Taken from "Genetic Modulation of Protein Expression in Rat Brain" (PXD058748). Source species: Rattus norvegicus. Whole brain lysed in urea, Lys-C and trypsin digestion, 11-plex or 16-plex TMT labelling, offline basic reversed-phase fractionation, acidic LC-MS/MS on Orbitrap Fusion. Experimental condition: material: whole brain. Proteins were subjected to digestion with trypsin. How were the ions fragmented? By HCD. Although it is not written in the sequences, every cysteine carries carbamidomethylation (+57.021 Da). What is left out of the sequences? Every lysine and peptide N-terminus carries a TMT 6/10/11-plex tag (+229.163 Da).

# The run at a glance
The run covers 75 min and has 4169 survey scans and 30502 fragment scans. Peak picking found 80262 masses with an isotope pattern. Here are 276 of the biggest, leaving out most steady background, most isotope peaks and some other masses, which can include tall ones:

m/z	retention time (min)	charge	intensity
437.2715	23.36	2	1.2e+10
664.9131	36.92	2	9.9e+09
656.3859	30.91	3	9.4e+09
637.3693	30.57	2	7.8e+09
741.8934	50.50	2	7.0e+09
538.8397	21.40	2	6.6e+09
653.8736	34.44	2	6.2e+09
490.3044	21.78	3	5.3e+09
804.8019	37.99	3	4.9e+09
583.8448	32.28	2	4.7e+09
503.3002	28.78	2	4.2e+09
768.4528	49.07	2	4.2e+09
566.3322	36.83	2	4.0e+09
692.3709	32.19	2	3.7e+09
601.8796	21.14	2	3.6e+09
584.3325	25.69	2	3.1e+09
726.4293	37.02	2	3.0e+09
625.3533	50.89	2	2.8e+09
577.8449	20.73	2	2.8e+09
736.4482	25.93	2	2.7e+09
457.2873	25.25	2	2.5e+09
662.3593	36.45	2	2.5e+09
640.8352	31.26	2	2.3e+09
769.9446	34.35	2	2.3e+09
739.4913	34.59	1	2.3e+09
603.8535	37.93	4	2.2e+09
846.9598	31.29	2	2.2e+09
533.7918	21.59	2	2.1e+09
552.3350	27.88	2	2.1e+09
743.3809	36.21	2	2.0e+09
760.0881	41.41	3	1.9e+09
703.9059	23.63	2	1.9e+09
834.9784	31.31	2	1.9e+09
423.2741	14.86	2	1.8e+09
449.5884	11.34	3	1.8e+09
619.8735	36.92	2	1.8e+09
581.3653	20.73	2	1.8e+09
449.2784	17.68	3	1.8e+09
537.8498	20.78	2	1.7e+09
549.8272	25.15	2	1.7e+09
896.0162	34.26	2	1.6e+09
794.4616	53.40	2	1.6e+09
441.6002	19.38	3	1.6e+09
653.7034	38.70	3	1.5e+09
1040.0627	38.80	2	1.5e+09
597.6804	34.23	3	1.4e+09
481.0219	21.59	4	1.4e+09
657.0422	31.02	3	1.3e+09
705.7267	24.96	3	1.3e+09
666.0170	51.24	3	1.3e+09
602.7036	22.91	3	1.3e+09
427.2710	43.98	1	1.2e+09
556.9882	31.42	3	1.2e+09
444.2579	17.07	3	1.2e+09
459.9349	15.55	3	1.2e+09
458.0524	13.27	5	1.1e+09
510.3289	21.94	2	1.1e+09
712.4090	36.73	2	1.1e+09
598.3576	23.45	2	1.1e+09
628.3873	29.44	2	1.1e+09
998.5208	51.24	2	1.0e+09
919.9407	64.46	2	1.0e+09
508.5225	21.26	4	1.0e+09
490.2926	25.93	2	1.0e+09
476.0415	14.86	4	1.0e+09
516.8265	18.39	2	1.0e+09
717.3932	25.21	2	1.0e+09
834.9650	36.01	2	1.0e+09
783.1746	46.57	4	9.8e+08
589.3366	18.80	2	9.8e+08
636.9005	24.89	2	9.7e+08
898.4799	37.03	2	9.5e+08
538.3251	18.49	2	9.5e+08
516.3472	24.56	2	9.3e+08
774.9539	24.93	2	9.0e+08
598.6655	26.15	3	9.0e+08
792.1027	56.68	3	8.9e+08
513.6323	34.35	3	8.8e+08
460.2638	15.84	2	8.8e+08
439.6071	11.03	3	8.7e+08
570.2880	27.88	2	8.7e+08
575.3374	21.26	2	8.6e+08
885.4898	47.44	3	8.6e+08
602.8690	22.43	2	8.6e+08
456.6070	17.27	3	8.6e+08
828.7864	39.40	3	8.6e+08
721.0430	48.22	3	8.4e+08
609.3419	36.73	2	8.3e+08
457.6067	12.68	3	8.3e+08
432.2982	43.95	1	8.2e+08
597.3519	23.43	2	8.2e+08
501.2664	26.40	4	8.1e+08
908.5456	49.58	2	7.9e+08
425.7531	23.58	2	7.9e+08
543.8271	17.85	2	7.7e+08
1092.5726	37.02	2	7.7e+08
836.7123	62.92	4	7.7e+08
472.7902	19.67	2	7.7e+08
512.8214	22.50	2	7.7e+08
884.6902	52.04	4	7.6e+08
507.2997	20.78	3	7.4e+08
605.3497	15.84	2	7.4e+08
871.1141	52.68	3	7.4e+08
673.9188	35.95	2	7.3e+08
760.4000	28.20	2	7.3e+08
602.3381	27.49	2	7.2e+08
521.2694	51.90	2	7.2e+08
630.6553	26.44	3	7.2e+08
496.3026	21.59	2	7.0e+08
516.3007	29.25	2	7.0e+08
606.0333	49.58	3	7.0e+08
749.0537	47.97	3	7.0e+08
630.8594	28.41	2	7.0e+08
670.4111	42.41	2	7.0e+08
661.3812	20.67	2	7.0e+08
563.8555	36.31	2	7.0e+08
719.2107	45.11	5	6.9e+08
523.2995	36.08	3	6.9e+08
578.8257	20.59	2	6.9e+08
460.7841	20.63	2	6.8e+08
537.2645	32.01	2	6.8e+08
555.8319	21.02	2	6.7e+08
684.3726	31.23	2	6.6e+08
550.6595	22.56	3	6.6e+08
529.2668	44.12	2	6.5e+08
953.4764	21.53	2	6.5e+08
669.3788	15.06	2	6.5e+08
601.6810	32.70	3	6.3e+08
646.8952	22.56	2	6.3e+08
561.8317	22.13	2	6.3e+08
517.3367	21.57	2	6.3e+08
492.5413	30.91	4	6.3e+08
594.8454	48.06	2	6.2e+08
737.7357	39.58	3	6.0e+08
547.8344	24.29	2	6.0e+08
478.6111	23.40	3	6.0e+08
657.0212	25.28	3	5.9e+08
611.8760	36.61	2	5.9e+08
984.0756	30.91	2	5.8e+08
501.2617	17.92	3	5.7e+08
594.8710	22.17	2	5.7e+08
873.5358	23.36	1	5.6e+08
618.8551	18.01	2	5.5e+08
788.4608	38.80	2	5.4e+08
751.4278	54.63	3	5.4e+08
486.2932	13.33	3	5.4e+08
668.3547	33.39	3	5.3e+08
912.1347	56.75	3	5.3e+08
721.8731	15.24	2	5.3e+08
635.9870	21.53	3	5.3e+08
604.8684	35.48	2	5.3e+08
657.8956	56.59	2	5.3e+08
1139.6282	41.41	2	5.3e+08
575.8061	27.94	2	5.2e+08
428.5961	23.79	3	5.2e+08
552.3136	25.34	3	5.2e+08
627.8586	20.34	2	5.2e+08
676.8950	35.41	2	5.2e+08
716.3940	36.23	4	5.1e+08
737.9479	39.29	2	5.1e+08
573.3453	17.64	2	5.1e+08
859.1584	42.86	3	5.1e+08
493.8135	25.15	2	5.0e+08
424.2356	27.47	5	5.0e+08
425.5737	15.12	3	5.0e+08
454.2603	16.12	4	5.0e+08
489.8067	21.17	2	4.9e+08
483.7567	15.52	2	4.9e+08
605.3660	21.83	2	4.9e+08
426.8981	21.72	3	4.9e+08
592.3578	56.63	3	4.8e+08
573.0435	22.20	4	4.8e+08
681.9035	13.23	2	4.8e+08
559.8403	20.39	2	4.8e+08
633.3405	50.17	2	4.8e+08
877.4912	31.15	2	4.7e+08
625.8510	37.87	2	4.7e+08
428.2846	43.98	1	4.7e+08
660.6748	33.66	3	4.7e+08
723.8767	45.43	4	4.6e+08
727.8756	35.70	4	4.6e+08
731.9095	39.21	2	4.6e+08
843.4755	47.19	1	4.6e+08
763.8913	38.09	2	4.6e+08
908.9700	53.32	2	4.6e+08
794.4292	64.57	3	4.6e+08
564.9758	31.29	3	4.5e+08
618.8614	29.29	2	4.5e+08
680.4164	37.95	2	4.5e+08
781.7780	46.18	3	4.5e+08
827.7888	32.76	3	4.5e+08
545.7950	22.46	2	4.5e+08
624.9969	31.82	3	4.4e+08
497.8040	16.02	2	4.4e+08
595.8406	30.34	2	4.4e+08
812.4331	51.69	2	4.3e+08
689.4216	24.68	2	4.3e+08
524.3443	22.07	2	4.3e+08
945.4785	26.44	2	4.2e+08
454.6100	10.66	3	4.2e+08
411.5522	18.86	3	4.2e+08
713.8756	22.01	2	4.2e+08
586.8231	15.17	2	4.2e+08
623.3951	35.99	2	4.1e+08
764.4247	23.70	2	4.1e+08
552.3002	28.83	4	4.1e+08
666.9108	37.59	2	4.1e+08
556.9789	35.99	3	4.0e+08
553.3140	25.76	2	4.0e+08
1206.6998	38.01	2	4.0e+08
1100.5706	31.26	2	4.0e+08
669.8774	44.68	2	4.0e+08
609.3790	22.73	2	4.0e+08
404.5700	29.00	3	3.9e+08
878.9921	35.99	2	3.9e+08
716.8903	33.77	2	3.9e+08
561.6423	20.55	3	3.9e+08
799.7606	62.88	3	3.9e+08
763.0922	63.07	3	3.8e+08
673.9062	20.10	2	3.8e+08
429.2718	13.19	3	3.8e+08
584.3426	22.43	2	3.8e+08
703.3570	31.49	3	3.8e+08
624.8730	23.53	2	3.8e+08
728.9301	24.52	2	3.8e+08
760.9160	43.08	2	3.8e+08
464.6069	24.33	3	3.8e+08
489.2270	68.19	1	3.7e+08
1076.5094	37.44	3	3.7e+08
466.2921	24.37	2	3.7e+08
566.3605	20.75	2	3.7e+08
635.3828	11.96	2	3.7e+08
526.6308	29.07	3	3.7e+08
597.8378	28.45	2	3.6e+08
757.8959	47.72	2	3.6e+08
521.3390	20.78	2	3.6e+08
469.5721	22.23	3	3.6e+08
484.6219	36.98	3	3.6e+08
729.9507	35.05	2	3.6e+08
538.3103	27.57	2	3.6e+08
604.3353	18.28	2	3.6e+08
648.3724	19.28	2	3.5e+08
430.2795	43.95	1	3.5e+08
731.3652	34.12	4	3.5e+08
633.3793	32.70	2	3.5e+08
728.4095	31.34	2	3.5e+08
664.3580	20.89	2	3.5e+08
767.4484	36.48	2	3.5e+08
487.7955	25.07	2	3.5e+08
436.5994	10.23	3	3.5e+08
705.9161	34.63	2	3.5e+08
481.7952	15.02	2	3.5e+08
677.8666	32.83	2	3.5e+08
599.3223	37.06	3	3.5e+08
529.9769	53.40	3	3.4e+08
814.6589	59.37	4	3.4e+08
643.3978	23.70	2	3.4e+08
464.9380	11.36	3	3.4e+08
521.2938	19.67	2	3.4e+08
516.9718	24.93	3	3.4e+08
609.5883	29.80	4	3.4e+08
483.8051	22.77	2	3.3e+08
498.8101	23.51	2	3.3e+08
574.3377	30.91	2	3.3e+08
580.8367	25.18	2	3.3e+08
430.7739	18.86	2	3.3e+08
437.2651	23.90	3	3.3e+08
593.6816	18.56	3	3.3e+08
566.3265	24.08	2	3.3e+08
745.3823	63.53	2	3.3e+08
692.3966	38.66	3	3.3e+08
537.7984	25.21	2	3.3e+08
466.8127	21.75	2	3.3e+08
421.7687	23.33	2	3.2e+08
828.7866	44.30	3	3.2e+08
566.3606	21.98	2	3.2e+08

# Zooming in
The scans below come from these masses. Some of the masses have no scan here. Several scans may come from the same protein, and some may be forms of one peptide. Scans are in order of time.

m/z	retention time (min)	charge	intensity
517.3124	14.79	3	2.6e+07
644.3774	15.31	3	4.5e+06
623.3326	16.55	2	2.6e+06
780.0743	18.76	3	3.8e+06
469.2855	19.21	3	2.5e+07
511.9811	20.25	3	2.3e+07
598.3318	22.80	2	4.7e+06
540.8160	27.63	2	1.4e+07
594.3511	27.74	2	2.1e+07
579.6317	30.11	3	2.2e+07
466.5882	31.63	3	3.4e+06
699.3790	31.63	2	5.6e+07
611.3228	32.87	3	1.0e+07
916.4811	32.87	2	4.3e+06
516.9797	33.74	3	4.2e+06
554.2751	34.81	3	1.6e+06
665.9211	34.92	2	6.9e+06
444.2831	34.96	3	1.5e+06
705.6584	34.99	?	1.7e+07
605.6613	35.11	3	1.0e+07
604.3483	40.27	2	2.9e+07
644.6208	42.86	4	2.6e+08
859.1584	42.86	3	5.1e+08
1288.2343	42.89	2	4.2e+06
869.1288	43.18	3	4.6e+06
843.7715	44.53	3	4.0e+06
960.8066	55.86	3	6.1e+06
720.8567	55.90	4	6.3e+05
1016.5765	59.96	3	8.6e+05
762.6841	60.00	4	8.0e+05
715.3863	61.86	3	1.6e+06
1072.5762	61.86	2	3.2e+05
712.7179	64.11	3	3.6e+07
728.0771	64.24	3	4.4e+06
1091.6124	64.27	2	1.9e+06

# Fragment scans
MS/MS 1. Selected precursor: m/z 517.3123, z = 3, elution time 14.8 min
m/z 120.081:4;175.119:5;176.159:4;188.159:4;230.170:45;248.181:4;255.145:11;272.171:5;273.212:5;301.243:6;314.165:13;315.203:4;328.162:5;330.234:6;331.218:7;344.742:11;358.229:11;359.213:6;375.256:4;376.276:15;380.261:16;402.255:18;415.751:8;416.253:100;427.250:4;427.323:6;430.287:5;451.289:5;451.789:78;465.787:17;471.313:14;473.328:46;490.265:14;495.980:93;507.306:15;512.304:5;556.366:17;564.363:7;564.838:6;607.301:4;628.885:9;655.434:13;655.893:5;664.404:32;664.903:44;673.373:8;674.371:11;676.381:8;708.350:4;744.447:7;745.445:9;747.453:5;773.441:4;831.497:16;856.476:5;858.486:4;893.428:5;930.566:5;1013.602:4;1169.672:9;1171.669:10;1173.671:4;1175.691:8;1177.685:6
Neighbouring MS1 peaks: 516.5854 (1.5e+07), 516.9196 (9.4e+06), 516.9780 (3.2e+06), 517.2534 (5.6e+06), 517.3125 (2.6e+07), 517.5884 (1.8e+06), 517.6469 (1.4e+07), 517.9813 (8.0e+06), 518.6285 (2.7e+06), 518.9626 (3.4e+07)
Best match: EKDVM[+15.9949]PK
P(correct): 0.98
Interpreted peaks:
- 230.170: tag ion
- 331.218: a1
- 359.213: b1
- 376.276: y1
- 416.253: b3^2+
- 465.787: b4^2+
- 473.328: y2
- 495.980: p-CH4SO^3+
- 556.366: y3-CH4SO
- 655.434: y4-CH4SO
- 831.497: b3
- 930.566: b4
- 1013.602: b5-CH4SO

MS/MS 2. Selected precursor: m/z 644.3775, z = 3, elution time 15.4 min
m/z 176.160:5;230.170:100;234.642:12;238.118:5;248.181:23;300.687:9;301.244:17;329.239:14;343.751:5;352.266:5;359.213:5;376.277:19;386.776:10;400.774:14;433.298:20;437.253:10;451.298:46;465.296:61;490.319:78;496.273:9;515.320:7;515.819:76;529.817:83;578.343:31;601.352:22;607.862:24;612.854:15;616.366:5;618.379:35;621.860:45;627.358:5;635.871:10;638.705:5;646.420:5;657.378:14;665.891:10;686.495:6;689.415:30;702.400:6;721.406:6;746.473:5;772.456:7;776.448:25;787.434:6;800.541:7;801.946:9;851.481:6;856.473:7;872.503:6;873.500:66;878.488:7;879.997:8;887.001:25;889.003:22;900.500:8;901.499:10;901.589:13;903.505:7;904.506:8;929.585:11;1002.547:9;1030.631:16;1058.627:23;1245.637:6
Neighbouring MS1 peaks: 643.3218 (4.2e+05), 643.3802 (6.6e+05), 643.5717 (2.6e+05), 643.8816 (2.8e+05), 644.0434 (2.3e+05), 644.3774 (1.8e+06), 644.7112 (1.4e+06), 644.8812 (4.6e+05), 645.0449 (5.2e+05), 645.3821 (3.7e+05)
Best match: VKNEEPSAQGGK
P(correct): 0.99
Interpreted peaks:
- 230.170: tag ion
- 301.244: a1
- 329.239: b1
- 343.751: b2^2+
- 376.277: y1
- 400.774: b3^2+
- 433.298: y2
- 437.253: y7^2+
- 465.296: b4^2+
- 490.319: y3
- 529.817: b5^2+
- 578.343: b6^2+
- 601.352: y4-NH3
- 612.854: b7-H2O^2+
- 618.379: y4
- 621.860: b7^2+
- 638.705: p-NH3^3+
- 657.378: b8^2+
- 686.495: b2
- 689.415: y5
- 721.406: b9^2+
- 776.448: y6
- 800.541: b3
- 801.946: y11^2+
- 856.473: y7-NH3
- 873.500: y7
- 901.589: a4
- 929.585: b4
- 1002.547: y8
- 1030.631: a5
- 1058.627: b5
- 1245.637: y10

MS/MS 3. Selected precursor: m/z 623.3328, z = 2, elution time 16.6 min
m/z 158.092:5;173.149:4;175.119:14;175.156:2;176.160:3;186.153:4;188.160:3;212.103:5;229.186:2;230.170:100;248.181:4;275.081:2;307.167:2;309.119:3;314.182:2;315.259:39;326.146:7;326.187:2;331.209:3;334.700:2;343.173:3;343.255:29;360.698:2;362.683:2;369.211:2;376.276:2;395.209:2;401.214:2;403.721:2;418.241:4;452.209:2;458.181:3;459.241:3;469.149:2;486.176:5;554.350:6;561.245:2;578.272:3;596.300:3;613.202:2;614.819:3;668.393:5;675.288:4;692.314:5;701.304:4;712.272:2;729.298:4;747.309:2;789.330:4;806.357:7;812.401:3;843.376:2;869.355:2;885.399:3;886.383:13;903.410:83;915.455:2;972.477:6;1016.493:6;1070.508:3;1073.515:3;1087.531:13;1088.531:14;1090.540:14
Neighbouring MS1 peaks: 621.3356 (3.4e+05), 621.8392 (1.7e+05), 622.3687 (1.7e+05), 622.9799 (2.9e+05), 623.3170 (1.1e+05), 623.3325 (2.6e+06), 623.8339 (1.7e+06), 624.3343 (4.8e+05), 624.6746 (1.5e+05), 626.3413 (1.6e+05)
Best match: IPNNCSGVR
P(correct): 0.99
Interpreted peaks:
- 158.092: y1-NH3
- 175.119: y1
- 212.103: int. PN
- 230.170: tag ion
- 275.081: int. NC
- 314.182: y3-NH3
- 315.259: a1
- 326.146: int. PNN
- 331.209: y3
- 343.255: b1
- 401.214: y4-NH3
- 418.241: y4
- 452.209: y8^2+
- 486.176: int. PNNC
- 554.350: b3
- 561.245: y5-NH3
- 578.272: y5
- 614.819: p-NH3^2+
- 668.393: b4
- 675.288: y6-NH3
- 692.314: y6
- 789.330: y7-NH3
- 806.357: y7
- 885.399: y8-H2O
- 886.383: y8-NH3
- 903.410: y8
- 915.455: b6
- 972.477: b7

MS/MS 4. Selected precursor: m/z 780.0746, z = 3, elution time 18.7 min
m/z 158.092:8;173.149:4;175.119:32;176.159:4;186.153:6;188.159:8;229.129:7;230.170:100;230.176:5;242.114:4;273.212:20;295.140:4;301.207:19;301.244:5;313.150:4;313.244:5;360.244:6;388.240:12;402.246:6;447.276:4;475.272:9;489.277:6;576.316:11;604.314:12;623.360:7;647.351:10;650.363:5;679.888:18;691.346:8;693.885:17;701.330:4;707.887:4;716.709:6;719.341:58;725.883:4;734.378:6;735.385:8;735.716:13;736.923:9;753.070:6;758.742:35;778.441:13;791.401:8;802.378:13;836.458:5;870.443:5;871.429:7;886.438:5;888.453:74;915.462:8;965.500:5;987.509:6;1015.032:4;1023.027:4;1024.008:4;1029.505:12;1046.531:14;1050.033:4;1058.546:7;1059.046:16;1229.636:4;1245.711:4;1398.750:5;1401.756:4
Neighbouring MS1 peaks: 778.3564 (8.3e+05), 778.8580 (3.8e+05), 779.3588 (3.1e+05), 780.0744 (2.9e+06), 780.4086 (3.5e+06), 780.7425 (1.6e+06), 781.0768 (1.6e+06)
Best match: ASSEDM[+15.9949]LNKPGSASSGVAR
P(correct): 0.99
Interpreted peaks:
- 158.092: y1-NH3
- 175.119: y1
- 229.129: y2-NH3
- 230.170: tag ion
- 242.114: int. PGS
- 273.212: a1
- 301.207: b1
- 313.150: int. PGSA
- 360.244: a2
- 388.240: b2
- 402.246: y4
- 447.276: a3
- 475.272: b3
- 489.277: y5
- 576.316: y6
- 604.314: b4
- 623.360: y11^2+
- 647.351: y7
- 691.346: a5
- 701.330: b5-H2O
- 719.341: b5
- 725.883: b9^2+
- 734.378: y8
- 736.923: y13^2+
- 758.742: p-CH4SO^3+
- 791.401: y9
- 802.378: b6-CH4SO
- 870.443: y10-H2O
- 871.429: y10-NH3
- 888.453: y10
- 915.462: b7-CH4SO
- 1029.505: b8-CH4SO
- 1245.711: y11

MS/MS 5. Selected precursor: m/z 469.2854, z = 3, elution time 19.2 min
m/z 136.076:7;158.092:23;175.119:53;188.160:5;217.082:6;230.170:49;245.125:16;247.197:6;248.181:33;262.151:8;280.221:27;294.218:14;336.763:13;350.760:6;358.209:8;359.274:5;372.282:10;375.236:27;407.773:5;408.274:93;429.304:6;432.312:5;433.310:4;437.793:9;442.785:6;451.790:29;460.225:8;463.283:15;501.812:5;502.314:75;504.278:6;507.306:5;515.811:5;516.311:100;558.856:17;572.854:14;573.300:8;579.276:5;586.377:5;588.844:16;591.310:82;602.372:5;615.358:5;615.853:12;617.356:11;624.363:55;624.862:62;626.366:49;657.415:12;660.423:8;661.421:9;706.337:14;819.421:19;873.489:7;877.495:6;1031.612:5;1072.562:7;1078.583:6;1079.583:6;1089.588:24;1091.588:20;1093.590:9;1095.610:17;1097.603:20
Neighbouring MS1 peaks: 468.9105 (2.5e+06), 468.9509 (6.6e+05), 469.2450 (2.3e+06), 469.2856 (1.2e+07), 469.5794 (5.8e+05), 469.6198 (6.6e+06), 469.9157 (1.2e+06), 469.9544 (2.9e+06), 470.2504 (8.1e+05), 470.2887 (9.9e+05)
Best match: KLDSELSR
P(correct): 0.99
Interpreted peaks:
- 158.092: y1-NH3
- 175.119: y1
- 217.082: int. SE
- 230.170: tag ion
- 245.125: y2-NH3
- 262.151: y2
- 294.218: b1^2+
- 350.760: b2^2+
- 358.209: y3-NH3
- 375.236: y3
- 408.274: b3^2+
- 442.785: b4-H2O^2+
- 451.790: b4^2+
- 463.283: p-H2O^3+
- 504.278: y4
- 507.306: b5-H2O^2+
- 516.311: b5^2+
- 572.854: b6^2+
- 573.300: y5-H2O
- 591.310: y5
- 706.337: y6
- 819.421: y7
- 1031.612: b5

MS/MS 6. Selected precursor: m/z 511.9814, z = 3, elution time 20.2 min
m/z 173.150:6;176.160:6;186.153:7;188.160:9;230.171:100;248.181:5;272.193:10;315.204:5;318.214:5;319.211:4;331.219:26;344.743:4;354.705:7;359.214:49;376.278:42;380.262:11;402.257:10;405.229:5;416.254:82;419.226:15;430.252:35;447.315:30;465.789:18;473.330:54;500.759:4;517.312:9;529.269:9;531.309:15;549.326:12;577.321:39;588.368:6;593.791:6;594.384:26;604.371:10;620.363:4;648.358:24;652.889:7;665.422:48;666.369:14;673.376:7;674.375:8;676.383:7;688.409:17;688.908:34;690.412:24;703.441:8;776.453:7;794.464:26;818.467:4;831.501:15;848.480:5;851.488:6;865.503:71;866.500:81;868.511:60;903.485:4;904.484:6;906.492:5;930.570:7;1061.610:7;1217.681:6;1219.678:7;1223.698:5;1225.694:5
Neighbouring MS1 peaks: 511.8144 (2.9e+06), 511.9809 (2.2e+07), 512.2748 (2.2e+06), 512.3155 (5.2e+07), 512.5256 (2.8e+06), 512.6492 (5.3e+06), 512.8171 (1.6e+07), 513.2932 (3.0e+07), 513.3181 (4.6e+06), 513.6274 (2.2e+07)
Compared with scan 1, this peptide measures about 15.99 Da lighter. Recurring here: that scan's b1, b3, b3^2+, b4, b4^2+, y1 and y2.
Best match: EKDVMPK
P(correct): 0.99
Interpreted peaks:
- 230.171: tag ion
- 331.219: a1
- 359.214: b1
- 376.278: y1
- 416.254: b3^2+
- 465.789: b4^2+
- 473.330: y2
- 531.309: b5^2+
- 588.368: y6^2+
- 604.371: y3
- 703.441: y4
- 818.467: y5
- 831.501: b3
- 930.570: b4
- 1061.610: b5

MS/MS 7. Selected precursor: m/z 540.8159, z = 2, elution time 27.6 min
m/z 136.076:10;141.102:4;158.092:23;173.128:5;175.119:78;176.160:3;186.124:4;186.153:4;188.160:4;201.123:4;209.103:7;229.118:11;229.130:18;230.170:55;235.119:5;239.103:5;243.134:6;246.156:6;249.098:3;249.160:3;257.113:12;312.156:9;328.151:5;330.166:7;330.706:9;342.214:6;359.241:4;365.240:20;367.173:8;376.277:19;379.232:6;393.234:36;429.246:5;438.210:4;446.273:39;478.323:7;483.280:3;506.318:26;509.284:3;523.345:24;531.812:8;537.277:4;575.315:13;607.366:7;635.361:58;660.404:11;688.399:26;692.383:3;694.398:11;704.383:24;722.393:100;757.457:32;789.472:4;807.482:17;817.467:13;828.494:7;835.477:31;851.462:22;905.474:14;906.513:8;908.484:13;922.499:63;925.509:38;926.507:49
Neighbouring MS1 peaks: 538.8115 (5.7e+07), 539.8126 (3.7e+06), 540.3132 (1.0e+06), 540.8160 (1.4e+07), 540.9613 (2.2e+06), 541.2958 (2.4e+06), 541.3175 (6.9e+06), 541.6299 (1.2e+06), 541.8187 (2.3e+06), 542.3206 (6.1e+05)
Best match: YIESLAR
P(correct): 0.99
Interpreted peaks:
- 136.076: imm(Y)
- 158.092: y1-NH3
- 173.128: int. SL-CO
- 175.119: y1
- 201.123: int. SL
- 229.130: y2-NH3
- 230.170: tag ion
- 243.134: int. IE
- 246.156: y2
- 312.156: int. IES-H2O
- 330.166: int. IES
- 342.214: y3-NH3
- 359.241: y3
- 365.240: a1
- 393.234: b1
- 429.246: y4-NH3
- 446.273: y4
- 478.323: a2
- 506.318: b2
- 531.812: p-H2O^2+
- 575.315: y5
- 607.366: a3
- 635.361: b3
- 688.399: y6
- 694.398: a4
- 704.383: b4-H2O
- 722.393: b4
- 807.482: a5
- 817.467: b5-H2O
- 835.477: b5
- 906.513: b6

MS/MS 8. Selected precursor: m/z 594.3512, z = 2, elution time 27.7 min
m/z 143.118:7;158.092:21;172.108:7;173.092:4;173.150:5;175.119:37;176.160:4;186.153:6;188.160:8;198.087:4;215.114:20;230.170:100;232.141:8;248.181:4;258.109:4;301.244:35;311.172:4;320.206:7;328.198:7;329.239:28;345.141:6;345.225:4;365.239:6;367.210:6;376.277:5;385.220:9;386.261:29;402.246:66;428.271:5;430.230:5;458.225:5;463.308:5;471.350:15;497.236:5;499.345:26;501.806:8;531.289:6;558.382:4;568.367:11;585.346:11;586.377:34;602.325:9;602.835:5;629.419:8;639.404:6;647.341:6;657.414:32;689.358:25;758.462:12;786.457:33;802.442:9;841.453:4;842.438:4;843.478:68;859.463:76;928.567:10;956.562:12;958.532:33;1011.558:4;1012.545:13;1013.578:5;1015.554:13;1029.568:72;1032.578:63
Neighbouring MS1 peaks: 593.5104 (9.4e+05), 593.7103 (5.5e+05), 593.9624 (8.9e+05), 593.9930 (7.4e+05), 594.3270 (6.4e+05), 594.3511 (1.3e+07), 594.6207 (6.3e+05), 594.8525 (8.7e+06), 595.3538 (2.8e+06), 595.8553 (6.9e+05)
Best match: VGISAEGLGR
P(correct): 0.99
Interpreted peaks:
- 158.092: y1-NH3
- 175.119: y1
- 215.114: y2-NH3
- 230.170: tag ion
- 232.141: y2
- 258.109: int. AEG
- 301.244: a1
- 328.198: y3-NH3
- 329.239: b1
- 345.141: int. SAEG
- 345.225: y3
- 385.220: y4-NH3
- 386.261: b2
- 402.246: y4
- 471.350: a3
- 499.345: b3
- 531.289: y5
- 558.382: a4
- 568.367: b4-H2O
- 585.346: p-H2O^2+
- 586.377: b4
- 602.325: y6
- 629.419: a5
- 639.404: b5-H2O
- 657.414: b5
- 689.358: y7
- 758.462: a6
- 786.457: b6
- 802.442: y8
- 841.453: y9-H2O
- 842.438: y9-NH3
- 843.478: b7
- 859.463: y9
- 928.567: a8
- 956.562: b8
- 1013.578: b9

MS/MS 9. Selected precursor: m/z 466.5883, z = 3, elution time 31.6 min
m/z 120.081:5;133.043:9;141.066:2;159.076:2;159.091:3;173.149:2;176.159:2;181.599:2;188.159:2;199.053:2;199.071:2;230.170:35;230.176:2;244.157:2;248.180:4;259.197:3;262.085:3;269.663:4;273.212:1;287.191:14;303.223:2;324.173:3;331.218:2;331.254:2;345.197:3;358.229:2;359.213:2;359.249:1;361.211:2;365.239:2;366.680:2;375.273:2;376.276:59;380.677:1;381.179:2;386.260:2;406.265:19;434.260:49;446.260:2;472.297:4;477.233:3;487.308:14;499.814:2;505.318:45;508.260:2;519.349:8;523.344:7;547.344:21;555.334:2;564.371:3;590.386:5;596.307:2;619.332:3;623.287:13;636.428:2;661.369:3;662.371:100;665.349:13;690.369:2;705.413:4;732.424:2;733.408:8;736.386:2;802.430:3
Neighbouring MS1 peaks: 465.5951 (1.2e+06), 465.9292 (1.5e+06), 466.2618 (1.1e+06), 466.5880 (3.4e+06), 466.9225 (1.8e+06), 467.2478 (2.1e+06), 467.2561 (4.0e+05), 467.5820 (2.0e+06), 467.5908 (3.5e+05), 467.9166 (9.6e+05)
Best match: GFLDACEK
P(correct): 0.99
Interpreted peaks:
- 120.081: imm(F)
- 133.043: imm(C(cam))
- 230.170: tag ion
- 244.157: y2-H2O^2+
- 259.197: a1
- 287.191: b1
- 324.173: y3-H2O^2+
- 359.249: y1-NH3
- 376.276: y1
- 406.265: a2
- 434.260: b2
- 487.308: y2-H2O
- 505.318: y2
- 519.349: a3
- 547.344: b3
- 662.371: b4
- 665.349: y3
- 705.413: a5
- 733.408: b5
- 736.386: y4

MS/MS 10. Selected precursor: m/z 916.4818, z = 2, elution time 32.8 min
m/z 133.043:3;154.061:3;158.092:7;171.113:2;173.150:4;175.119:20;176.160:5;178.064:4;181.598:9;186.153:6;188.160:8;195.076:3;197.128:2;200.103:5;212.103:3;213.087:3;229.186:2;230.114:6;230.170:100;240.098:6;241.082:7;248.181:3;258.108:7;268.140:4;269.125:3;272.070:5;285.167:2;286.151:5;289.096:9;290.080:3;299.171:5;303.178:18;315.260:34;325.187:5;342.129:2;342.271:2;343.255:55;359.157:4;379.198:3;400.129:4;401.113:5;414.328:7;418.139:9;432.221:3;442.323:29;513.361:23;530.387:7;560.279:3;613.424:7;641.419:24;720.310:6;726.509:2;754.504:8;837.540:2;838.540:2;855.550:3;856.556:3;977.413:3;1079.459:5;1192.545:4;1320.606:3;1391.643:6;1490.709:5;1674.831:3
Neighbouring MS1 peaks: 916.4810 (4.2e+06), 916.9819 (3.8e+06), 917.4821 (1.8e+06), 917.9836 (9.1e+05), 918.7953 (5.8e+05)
Best match: LVAQLTQECQEQR
P(correct): 0.99
Interpreted peaks:
- 133.043: imm(C(cam))
- 158.092: y1-NH3
- 171.113: int. VA
- 175.119: y1
- 200.103: int. AQ
- 212.103: int. TQ-H2O
- 230.114: int. TQ
- 230.170: tag ion
- 240.098: int. QE-H2O
- 258.108: int. QE
- 272.070: int. EC-H2O
- 285.167: y2-H2O
- 286.151: y2-NH3
- 289.096: int. CQ
- 290.080: int. EC
- 299.171: int. VAQ
- 303.178: y2
- 315.260: a1
- 343.255: b1
- 359.157: int. TQE
- 400.129: int. QEC-H2O
- 414.328: a2
- 418.139: int. QEC
- 432.221: y3
- 442.323: b2
- 513.361: b3
- 560.279: y4
- 613.424: a4
- 641.419: b4
- 720.310: y5
- 726.509: a5
- 754.504: b5
- 837.540: b6-H2O
- 838.540: b6-H2O iso1
- 855.550: b6
- 977.413: y7

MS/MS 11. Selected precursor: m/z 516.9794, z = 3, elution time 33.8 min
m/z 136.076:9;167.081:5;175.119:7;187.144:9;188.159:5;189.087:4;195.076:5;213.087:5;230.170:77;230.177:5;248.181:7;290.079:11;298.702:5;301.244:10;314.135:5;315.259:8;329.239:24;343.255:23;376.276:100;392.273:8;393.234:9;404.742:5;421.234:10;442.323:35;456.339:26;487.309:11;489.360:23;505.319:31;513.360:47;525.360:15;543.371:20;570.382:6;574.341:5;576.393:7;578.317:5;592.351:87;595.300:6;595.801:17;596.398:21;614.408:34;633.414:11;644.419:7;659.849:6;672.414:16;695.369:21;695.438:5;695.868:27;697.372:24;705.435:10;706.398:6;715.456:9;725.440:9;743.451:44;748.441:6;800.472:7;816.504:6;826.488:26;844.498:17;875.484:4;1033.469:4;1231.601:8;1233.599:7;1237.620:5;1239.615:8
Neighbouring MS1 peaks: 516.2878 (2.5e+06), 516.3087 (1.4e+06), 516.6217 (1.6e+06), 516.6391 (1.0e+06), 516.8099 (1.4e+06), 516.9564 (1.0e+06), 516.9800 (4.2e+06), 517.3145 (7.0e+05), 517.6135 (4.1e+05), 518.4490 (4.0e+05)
Best match: VLATETLSEK
P(correct): 0.99
Interpreted peaks:
- 230.170: tag ion
- 301.244: a1
- 329.239: b1
- 376.276: y1
- 442.323: b2
- 487.309: y2-H2O
- 505.319: y2
- 513.360: b3
- 574.341: y3-H2O
- 592.351: y3
- 596.398: b4-H2O
- 614.408: b4
- 705.435: y4
- 715.456: a5
- 725.440: b5-H2O
- 743.451: b5
- 816.504: a6
- 826.488: b6-H2O
- 844.498: b6

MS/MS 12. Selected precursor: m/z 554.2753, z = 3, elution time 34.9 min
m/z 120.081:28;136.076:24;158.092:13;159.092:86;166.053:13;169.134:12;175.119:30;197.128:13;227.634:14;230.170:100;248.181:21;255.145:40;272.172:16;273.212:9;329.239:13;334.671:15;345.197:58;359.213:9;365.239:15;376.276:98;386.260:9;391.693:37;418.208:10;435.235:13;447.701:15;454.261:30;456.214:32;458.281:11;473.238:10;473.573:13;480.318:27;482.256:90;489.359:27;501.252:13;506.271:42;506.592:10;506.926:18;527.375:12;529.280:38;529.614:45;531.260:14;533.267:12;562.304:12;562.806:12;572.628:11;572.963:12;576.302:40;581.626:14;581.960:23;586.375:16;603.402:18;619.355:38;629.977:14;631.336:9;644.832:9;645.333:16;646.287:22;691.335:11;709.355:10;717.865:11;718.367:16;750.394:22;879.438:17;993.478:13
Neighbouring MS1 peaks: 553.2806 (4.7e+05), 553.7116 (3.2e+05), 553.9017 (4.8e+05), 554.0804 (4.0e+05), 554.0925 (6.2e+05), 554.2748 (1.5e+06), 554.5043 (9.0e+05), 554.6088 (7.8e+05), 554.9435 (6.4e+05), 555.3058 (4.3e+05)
Best match: DHWNEMLAYPR
P(correct): 0.99
Interpreted peaks:
- 136.076: imm(Y)
- 158.092: y1-NH3
- 159.092: imm(W)
- 175.119: y1
- 230.170: tag ion
- 255.145: y2-NH3
- 272.172: y2
- 334.671: b3^2+
- 345.197: b1
- 391.693: b4^2+
- 418.208: y3-NH3
- 435.235: y3
- 447.701: b5-NH3^2+
- 454.261: a2
- 456.214: b5^2+
- 482.256: b2
- 506.271: y4
- 619.355: y5
- 750.394: y6
- 879.438: y7
- 993.478: y8

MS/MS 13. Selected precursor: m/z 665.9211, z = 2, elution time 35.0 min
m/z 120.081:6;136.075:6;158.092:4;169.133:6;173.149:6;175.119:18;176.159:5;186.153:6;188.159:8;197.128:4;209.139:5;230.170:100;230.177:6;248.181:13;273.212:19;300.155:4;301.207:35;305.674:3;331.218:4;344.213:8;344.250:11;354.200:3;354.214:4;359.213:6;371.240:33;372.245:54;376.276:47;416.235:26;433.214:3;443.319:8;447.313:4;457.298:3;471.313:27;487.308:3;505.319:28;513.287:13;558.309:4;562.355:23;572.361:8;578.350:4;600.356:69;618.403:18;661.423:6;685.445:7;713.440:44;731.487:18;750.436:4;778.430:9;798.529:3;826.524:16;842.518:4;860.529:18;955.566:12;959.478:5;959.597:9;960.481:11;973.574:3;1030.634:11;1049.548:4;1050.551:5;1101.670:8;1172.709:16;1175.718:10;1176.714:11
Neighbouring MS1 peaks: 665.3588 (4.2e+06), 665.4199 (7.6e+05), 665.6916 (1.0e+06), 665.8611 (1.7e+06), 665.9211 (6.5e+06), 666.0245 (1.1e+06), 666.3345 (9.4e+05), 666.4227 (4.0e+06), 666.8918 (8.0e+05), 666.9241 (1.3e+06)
Best match: AAVELIEK
P(correct): 0.99
Interpreted peaks:
- 230.170: tag ion
- 273.212: a1
- 300.155: int. AVE
- 301.207: b1
- 344.250: a2
- 372.245: b2
- 376.276: y1
- 443.319: a3
- 471.313: b3
- 487.308: y2-H2O
- 505.319: y2
- 572.361: a4
- 600.356: b4
- 618.403: y3
- 685.445: a5
- 713.440: b5
- 731.487: y4
- 798.529: a6
- 826.524: b6
- 842.518: y5-H2O
- 860.529: y5
- 955.566: b7
- 959.597: y6
- 1030.634: y7

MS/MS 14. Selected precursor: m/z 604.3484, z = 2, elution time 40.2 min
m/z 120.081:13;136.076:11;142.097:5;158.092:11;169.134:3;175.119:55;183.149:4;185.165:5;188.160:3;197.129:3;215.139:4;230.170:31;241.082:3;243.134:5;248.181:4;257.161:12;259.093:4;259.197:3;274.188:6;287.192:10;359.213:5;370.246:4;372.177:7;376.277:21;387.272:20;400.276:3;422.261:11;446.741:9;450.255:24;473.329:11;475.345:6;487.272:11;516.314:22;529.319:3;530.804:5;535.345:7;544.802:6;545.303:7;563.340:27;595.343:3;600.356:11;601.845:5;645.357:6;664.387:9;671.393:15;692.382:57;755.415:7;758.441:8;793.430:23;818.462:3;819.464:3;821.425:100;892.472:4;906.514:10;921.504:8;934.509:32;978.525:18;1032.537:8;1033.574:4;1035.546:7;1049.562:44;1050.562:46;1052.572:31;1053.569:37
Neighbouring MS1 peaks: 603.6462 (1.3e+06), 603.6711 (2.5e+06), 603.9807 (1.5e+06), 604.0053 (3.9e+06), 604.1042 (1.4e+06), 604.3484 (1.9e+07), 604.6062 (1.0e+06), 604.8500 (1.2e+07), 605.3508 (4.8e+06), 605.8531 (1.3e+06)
Best match: GYLEELVR
P(correct): 0.99
Interpreted peaks:
- 136.076: imm(Y)
- 158.092: y1-NH3
- 175.119: y1
- 215.139: int. LE-CO
- 230.170: tag ion
- 241.082: int. EE-H2O
- 243.134: int. LE
- 257.161: y2-NH3
- 259.093: int. EE
- 259.197: a1
- 274.188: y2
- 287.192: b1
- 370.246: y3-NH3
- 372.177: int. LEE
- 387.272: y3
- 422.261: a2
- 450.255: b2
- 516.314: y4
- 535.345: a3
- 563.340: b3
- 595.343: p-H2O^2+
- 645.357: y5
- 664.387: a4
- 692.382: b4
- 758.441: y6
- 793.430: a5
- 821.425: b5
- 906.514: a6
- 921.504: y7
- 934.509: b6
- 1033.574: b7

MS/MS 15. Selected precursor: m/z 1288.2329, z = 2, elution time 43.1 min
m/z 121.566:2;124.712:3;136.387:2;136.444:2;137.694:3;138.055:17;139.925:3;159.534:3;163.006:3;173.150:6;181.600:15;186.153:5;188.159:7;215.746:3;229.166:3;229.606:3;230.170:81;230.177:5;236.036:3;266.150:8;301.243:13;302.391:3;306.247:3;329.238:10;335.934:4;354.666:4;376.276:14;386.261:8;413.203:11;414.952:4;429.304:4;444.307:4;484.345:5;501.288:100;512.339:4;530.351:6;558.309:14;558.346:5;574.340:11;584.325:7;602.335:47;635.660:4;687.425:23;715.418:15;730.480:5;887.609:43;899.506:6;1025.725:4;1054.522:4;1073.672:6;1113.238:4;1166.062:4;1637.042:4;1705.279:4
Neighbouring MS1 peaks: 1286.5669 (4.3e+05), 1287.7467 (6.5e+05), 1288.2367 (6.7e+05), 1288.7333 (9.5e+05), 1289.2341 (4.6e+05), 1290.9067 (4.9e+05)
Best match: VGDTIPSVEVFEGEPGKK
P(correct): 0.99
Interpreted peaks:
- 230.170: tag ion
- 301.243: a1
- 329.238: b1
- 376.276: y1
- 386.261: b2
- 413.203: int. PSVE
- 501.288: b3
- 512.339: int. PGK
- 574.340: a4
- 584.325: b4-H2O
- 602.335: b4
- 687.425: a5
- 715.418: b5
- 887.609: y4
- 899.506: b7
- 1073.672: y6

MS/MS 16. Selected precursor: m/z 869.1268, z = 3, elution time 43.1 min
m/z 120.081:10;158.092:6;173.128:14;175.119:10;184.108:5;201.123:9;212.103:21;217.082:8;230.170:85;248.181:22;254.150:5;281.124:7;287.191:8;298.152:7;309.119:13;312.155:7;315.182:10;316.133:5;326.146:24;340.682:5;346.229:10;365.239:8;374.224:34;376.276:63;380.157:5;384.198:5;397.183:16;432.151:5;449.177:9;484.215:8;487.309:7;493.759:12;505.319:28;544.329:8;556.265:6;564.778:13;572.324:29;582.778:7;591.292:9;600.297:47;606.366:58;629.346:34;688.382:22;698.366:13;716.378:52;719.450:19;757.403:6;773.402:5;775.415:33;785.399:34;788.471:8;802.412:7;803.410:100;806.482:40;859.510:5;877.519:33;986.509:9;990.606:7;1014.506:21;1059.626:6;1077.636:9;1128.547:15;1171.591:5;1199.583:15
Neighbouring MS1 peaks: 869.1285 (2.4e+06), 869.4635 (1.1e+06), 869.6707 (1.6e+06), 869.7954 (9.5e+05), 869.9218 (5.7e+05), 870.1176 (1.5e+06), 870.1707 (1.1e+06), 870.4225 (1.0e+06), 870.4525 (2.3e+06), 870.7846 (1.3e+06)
Best match: GSPTGSSPNNASELSLASLTEK
P(correct): 0.99
Interpreted peaks:
- 173.128: int. LS-CO
- 184.108: int. PN-CO
- 201.123: int. LS
- 212.103: int. PN
- 217.082: int. SE
- 230.170: tag ion
- 287.191: b1
- 326.146: int. PNN
- 346.229: a2
- 374.224: b2
- 376.276: y1
- 397.183: int. PNNA
- 484.215: int. PNNAS
- 487.309: y2-H2O
- 505.319: y2
- 544.329: a4
- 572.324: b4
- 606.366: y3
- 629.346: b5
- 688.382: a6
- 698.366: b6-H2O
- 716.378: b6
- 719.450: y4
- 775.415: a7
- 785.399: b7-H2O
- 788.471: y5-H2O
- 803.410: b7
- 806.482: y5
- 859.510: y6-H2O
- 877.519: y6
- 986.509: a9
- 990.606: y7
- 1014.506: b9
- 1059.626: y8-H2O
- 1077.636: y8
- 1128.547: b10
- 1171.591: a11
- 1199.583: b11

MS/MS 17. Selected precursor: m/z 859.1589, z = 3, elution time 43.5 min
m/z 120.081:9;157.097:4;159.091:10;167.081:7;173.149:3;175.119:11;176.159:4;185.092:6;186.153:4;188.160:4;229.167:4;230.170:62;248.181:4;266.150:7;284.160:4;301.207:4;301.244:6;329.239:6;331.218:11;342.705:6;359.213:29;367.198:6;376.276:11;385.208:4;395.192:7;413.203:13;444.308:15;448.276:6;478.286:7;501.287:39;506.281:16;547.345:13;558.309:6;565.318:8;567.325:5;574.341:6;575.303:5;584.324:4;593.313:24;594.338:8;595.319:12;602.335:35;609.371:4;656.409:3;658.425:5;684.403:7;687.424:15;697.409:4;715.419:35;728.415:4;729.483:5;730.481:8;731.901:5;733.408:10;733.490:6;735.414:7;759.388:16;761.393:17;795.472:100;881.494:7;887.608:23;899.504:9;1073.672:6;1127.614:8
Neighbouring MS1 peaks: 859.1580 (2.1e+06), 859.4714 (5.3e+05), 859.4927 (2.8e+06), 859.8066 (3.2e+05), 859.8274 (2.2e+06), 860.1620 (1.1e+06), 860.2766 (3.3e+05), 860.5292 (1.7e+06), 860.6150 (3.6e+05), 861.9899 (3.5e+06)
Same neutral mass as scan 15, at another charge and at about the same time. Recurring here: scan 15's b1, b3, b4, b5, b7, y1, y4 and y6.
Best match: VGDTIPSVEVFEGEPGKK
P(correct): 0.99
Interpreted peaks:
- 120.081: imm(F)
- 230.170: tag ion
- 266.150: int. PSV-H2O
- 284.160: int. PSV
- 301.244: a1
- 329.239: b1
- 376.276: y1
- 413.203: int. PSVE
- 444.308: y4^2+
- 501.287: b3
- 574.341: a4
- 584.324: b4-H2O
- 602.335: b4
- 687.424: a5
- 697.409: b5-H2O
- 715.419: b5
- 881.494: b7-H2O
- 887.608: y4
- 899.504: b7
- 1073.672: y6
- 1127.614: b9

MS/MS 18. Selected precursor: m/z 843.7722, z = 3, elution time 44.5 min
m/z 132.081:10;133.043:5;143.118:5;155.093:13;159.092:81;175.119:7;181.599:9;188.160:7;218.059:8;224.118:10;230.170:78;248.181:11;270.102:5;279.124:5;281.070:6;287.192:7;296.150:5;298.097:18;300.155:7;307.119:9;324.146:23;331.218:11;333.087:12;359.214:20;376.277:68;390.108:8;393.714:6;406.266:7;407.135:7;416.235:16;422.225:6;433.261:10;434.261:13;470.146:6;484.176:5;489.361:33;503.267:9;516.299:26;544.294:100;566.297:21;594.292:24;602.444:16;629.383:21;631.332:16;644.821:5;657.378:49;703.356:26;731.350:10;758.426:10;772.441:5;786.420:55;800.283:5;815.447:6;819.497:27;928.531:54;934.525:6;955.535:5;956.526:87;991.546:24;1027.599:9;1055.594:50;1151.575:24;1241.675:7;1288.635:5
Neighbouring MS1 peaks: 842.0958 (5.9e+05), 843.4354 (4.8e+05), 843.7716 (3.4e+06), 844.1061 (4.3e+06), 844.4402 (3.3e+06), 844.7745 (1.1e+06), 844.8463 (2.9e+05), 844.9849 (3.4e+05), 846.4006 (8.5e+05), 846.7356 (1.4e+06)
Best match: EGQIEGIVWHCGDGCLIK
P(correct): 0.99
Interpreted peaks:
- 133.043: imm(C(cam))
- 159.092: imm(W)
- 218.059: int. CG
- 230.170: tag ion
- 270.102: int. HC-CO
- 296.150: int. WH-CO
- 298.097: int. HC
- 300.155: int. IEG
- 324.146: int. WH
- 331.218: a1
- 333.087: int. CGD
- 359.214: b1
- 376.277: y1
- 390.108: int. CGDG
- 416.235: b2
- 470.146: int. HCGD
- 484.176: int. WHC
- 489.361: y2
- 516.299: a3
- 544.294: b3
- 602.444: y3
- 629.383: a4
- 644.821: y9^2+
- 657.378: b4
- 758.426: a5
- 786.420: b5
- 819.497: y5
- 928.531: a7
- 934.525: y6
- 956.526: b7
- 991.546: y7
- 1027.599: a8
- 1055.594: b8
- 1151.575: y8
- 1241.675: b9
- 1288.635: y9

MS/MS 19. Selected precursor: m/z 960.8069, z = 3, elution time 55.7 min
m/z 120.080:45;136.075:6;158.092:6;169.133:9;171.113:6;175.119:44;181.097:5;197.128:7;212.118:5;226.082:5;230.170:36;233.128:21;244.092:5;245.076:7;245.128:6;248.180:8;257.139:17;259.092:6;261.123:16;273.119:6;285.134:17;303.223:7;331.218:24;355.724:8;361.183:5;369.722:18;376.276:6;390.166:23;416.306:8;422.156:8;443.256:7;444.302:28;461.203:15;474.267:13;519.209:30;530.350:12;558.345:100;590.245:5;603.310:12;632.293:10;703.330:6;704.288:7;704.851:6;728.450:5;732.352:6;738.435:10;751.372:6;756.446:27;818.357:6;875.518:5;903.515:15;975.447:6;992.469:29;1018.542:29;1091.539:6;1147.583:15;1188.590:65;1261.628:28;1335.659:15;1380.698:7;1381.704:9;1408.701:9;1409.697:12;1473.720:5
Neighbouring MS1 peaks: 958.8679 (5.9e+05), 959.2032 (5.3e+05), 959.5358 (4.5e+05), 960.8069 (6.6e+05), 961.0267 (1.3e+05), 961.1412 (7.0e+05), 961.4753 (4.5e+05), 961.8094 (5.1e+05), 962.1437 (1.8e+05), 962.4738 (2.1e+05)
Best match: TLNPTFDENFHFPVPYEELADR
P(correct): 0.99
Interpreted peaks:
- 120.080: imm(F)
- 136.075: imm(Y)
- 158.092: y1-NH3
- 169.133: int. PV-CO
- 175.119: y1
- 181.097: y3^2+
- 197.128: int. PV
- 226.082: int. EN-H2O
- 230.170: tag ion
- 233.128: int. PY-CO
- 244.092: int. EN
- 245.076: int. DE
- 245.128: int. FP
- 257.139: int. FH-CO
- 259.092: int. EE
- 261.123: int. PY
- 273.119: y2-NH3
- 285.134: int. FH
- 303.223: a1
- 331.218: b1
- 361.183: y3
- 390.166: int. PYE
- 416.306: a2
- 422.156: int. YEE
- 444.302: b2
- 461.203: int. PTFD
- 474.267: y4
- 519.209: int. PYEE
- 530.350: a3
- 558.345: b3
- 590.245: int. PTFDE
- 603.310: y5
- 632.293: int. PYEEL
- 703.330: int. PYEELA
- 704.288: int. PTFDEN
- 728.450: a5
- 732.352: y6
- 738.435: b5-H2O
- 756.446: b5
- 875.518: a6
- 903.515: b6
- 975.447: y8-NH3
- 992.469: y8
- 1018.542: b7
- 1091.539: y9
- 1147.583: b8
- 1188.590: y10
- 1261.628: b9
- 1335.659: y11
- 1380.698: a10
- 1381.704: a10 iso1
- 1408.701: b10
- 1409.697: b10 iso1

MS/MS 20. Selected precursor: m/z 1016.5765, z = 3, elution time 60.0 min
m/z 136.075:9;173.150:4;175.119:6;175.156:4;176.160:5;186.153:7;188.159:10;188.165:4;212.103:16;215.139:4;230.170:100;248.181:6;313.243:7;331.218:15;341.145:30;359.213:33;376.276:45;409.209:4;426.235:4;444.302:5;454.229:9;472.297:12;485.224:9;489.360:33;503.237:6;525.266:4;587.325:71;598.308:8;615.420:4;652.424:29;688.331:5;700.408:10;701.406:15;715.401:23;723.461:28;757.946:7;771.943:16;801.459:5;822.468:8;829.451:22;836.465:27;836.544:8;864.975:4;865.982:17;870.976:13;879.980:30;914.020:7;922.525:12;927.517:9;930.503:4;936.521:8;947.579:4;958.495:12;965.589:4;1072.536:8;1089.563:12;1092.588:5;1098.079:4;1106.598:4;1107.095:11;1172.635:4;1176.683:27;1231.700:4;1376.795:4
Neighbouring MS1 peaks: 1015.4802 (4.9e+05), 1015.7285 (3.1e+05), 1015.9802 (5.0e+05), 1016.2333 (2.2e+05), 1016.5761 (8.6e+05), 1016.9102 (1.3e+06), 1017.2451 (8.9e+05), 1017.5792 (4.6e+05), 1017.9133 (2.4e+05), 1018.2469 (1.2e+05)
Best match: ELDLEENKLESLPNEIAYLK
P(correct): 0.99
Interpreted peaks:
- 136.075: imm(Y)
- 212.103: int. PN
- 230.170: tag ion
- 331.218: a1
- 341.145: int. PNE
- 359.213: b1
- 376.276: y1
- 444.302: a2
- 454.229: int. LPNE
- 472.297: b2
- 489.360: y2
- 525.266: int. PNEIA
- 587.325: b3
- 652.424: y3
- 688.331: int. PNEIAY
- 700.408: b4
- 715.401: b8^2+
- 723.461: y4
- 771.943: b9^2+
- 801.459: y12-NH3^2+
- 829.451: b5
- 836.465: b10^2+
- 836.544: y5
- 870.976: b11-H2O^2+
- 879.980: b11^2+
- 927.517: b12-H2O^2+
- 930.503: a6
- 936.521: b12^2+
- 947.579: y6-H2O
- 958.495: b6
- 965.589: y6
- 1072.536: b7
- 1098.079: b15-NH3^2+
- 1106.598: b15^2+
- 1176.683: y8
- 1376.795: y10

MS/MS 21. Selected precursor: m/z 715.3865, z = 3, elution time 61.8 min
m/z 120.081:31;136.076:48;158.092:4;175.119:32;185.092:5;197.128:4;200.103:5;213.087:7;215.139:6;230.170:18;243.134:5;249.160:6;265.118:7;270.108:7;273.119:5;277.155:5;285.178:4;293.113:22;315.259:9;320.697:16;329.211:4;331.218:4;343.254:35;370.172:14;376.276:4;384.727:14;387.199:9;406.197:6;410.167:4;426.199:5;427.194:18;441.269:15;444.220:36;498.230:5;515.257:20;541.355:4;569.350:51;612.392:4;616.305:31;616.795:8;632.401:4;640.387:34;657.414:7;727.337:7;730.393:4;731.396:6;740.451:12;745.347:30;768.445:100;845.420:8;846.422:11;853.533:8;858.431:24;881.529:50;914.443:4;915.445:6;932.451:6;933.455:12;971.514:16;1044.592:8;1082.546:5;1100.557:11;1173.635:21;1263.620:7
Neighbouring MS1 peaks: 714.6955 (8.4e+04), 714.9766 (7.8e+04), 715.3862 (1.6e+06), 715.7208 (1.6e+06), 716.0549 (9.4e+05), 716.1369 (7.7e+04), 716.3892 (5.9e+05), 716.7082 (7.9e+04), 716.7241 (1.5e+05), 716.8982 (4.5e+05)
Best match: LPEAQLYELLETAGPDR
P(correct): 0.99
Interpreted peaks:
- 136.076: imm(Y)
- 158.092: y1-NH3
- 175.119: y1
- 185.092: int. PD-CO
- 200.103: int. AQ
- 213.087: int. PD
- 215.139: int. EL-CO
- 230.170: tag ion
- 243.134: int. EL
- 249.160: int. LY-CO
- 265.118: int. YE-CO
- 270.108: int. GPD
- 273.119: y2-NH3
- 277.155: int. LY
- 293.113: int. YE
- 315.259: a1
- 343.254: b1
- 370.172: y3-NH3
- 387.199: y3
- 406.197: int. LYE
- 426.199: int. PEAQ
- 427.194: y4-NH3
- 444.220: y4
- 498.230: y5-NH3
- 515.257: y5
- 541.355: a3
- 569.350: b3
- 612.392: a4
- 616.305: y6
- 640.387: b4
- 727.337: y7-H2O
- 740.451: a5
- 745.347: y7
- 768.445: b5
- 853.533: a6
- 858.431: y8
- 881.529: b6
- 971.514: y9
- 1044.592: b7
- 1082.546: y10-H2O
- 1100.557: y10
- 1173.635: b8
- 1263.620: y11

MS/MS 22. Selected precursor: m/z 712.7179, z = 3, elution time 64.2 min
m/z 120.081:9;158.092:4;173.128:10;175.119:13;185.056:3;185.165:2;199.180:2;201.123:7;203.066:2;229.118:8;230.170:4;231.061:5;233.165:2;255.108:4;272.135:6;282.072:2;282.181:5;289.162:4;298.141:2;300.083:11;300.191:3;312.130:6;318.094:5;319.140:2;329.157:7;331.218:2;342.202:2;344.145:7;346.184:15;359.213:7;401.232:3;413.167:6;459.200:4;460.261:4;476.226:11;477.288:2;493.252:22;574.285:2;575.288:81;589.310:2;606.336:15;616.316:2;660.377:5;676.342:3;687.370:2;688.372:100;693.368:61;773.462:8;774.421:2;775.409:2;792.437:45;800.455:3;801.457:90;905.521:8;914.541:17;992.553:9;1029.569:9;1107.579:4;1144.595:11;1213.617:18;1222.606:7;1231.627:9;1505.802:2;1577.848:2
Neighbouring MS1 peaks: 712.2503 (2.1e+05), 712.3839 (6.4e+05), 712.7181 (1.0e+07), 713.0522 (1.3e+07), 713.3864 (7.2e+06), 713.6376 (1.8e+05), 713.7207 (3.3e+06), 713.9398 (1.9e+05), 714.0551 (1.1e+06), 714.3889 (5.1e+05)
Best match: ETDLLLDDSLVSLFGNR
P(correct): 0.99
Interpreted peaks:
- 120.081: imm(F)
- 158.092: y1-NH3
- 173.128: int. SL-CO
- 175.119: y1
- 185.056: int. DS-H2O
- 201.123: int. SL
- 203.066: int. DS
- 229.118: int. DL
- 230.170: tag ion
- 231.061: int. DD
- 272.135: y2-NH3
- 282.181: int. SLV-H2O
- 289.162: y2
- 300.083: int. DDS-H2O
- 300.191: int. SLV
- 318.094: int. DDS
- 319.140: int. FGN
- 329.157: y3-NH3
- 331.218: a1
- 342.202: int. DLL
- 344.145: int. LDD
- 346.184: y3
- 359.213: b1
- 460.261: b2
- 476.226: y4-NH3
- 493.252: y4
- 575.288: b3
- 589.310: y5-NH3
- 606.336: y5
- 660.377: a4
- 676.342: y6-NH3
- 688.372: b4
- 693.368: y6
- 773.462: a5
- 774.421: y7-H2O
- 775.409: y7-NH3
- 792.437: y7
- 801.457: b5
- 905.521: y8
- 914.541: b6
- 992.553: y9
- 1029.569: b7
- 1107.579: y10
- 1144.595: b8
- 1213.617: b9-H2O
- 1222.606: y11
- 1231.627: b9

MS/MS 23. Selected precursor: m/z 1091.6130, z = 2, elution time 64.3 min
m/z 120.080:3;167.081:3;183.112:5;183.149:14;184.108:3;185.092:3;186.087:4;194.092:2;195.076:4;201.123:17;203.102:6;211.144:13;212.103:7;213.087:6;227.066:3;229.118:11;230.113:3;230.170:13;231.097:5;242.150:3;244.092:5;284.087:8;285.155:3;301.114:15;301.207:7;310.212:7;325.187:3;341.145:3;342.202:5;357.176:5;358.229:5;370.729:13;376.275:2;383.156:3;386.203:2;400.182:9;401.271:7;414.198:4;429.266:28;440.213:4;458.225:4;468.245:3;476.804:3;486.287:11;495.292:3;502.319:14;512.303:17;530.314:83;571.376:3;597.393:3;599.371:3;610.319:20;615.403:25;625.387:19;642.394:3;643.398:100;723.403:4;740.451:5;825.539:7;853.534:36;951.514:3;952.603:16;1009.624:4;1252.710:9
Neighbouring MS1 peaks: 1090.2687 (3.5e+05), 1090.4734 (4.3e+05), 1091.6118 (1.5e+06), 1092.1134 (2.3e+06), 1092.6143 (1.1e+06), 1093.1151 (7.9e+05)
Best match: AGATIPLVGQDIIDLQTEV
P(correct): 0.99
Interpreted peaks:
- 183.149: int. IP-CO
- 186.087: int. GQ
- 203.102: int. TE-CO
- 211.144: int. IP
- 212.103: int. QT-H2O
- 213.087: int. TE-H2O
- 229.118: y2-H2O
- 230.113: int. QT
- 230.170: tag ion
- 231.097: int. TE
- 242.150: int. LQ
- 244.092: int. QD
- 285.155: int. VGQ
- 301.114: int. GQD
- 301.207: b1
- 310.212: int. PLV
- 342.202: int. DII
- 357.176: int. QDI
- 358.229: b2
- 400.182: int. VGQD
- 401.271: a3
- 414.198: int. GQDI
- 429.266: b3
- 458.225: y4-H2O
- 495.292: int. PLVGQ
- 502.319: a4
- 512.303: b4-H2O
- 530.314: b4
- 610.319: int. PLVGQD
- 615.403: a5
- 625.387: b5-H2O
- 643.398: b5
- 740.451: b6
- 825.539: a7
- 853.534: b7
- 952.603: b8
- 1009.624: b9
- 1252.710: b11

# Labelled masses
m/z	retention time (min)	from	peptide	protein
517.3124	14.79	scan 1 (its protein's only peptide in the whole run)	EKDVM[+15.9949]PK	Akap12 (rests on one peptide)
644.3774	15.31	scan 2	VKNEEPSAQGGK	Specc1
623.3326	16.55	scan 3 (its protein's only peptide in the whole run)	IPNNCSGVR	Prkd1 (rests on one peptide)
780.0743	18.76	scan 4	ASSEDM[+15.9949]LNKPGSASSGVAR	Specc1
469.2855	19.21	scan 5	KLDSELSR	Adgrb1
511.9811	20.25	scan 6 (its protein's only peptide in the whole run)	EKDVMPK	Akap12 (rests on one peptide)
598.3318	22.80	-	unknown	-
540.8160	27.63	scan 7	YIESLAR	Clasp1
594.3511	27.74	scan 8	VGISAEGLGR	Syt6
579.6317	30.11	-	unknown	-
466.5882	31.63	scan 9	GFLDACEK	Gfm1
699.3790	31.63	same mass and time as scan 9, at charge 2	GFLDACEK	Gfm1
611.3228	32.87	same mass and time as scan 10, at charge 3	LVAQLTQECQEQR	Plcb3
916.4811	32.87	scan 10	LVAQLTQECQEQR	Plcb3
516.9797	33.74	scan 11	VLATETLSEK	RNA ligase 1 (Q6AXM9)
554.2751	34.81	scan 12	DHWNEMLAYPR	Syt6
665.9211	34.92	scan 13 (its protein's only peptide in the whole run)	AAVELIEK	Mthfd1l (rests on one peptide)
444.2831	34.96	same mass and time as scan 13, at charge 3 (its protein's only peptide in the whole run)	AAVELIEK	Mthfd1l (rests on one peptide)
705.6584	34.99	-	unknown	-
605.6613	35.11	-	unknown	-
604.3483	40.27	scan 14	GYLEELVR	Rundc3a
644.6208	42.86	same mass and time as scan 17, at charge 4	VGDTIPSVEVFEGEPGKK	Prdx5
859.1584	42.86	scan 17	VGDTIPSVEVFEGEPGKK	Prdx5
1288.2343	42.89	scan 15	VGDTIPSVEVFEGEPGKK	Prdx5
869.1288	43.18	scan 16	GSPTGSSPNNASELSLASLTEK	Specc1
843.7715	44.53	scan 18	EGQIEGIVWHCGDGCLIK	RNA ligase 1 (Q6AXM9)
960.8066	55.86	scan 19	TLNPTFDENFHFPVPYEELADR	Syt6
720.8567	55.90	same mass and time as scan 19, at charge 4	TLNPTFDENFHFPVPYEELADR	Syt6
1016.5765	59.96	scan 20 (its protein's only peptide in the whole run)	ELDLEENKLESLPNEIAYLK	Shoc2 (rests on one peptide)
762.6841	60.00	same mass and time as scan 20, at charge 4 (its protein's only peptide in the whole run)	ELDLEENKLESLPNEIAYLK	Shoc2 (rests on one peptide)
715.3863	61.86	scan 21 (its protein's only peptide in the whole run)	LPEAQLYELLETAGPDR	Zc3hav1 (rests on one peptide)
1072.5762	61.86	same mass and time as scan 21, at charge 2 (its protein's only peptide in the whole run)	LPEAQLYELLETAGPDR	Zc3hav1 (rests on one peptide)
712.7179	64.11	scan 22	ETDLLLDDSLVSLFGNR	Prdx5
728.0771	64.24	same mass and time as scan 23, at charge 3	AGATIPLVGQDIIDLQTEV	Adgrb1
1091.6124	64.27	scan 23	AGATIPLVGQDIIDLQTEV	Adgrb1

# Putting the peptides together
- Scans 2, 4 and 16: 3 peptides of Sperm antigen with calponin homology and coiled-coil domains 1 (Specc1, A0A0G2K5D7). These scans cover residues 53-71, 354-375 and 450-461 of its 1058 residues.
- Scans 5 and 23: 2 peptides of Adhesion G protein-coupled receptor B1 (Adgrb1, C0HL12). These scans cover residues 1322-1329 and 1559-1577 of its 1577 residues.
- Scans 8, 12 and 19: 3 peptides of Synaptotagmin-6 (Syt6, Q62746). These scans cover residues 290-311 and 468-488 of its 511 residues.
- Scans 11 and 18: 2 peptides of RNA ligase 1 (Q6AXM9). These scans cover residues 34-43 and 246-263 of its 325 residues.
- Scans 15, 17 and 22: 2 peptides of Peroxiredoxin-5, mitochondrial (Prdx5, Q9R063). These scans cover residues 57-74 and 159-175 of its 213 residues.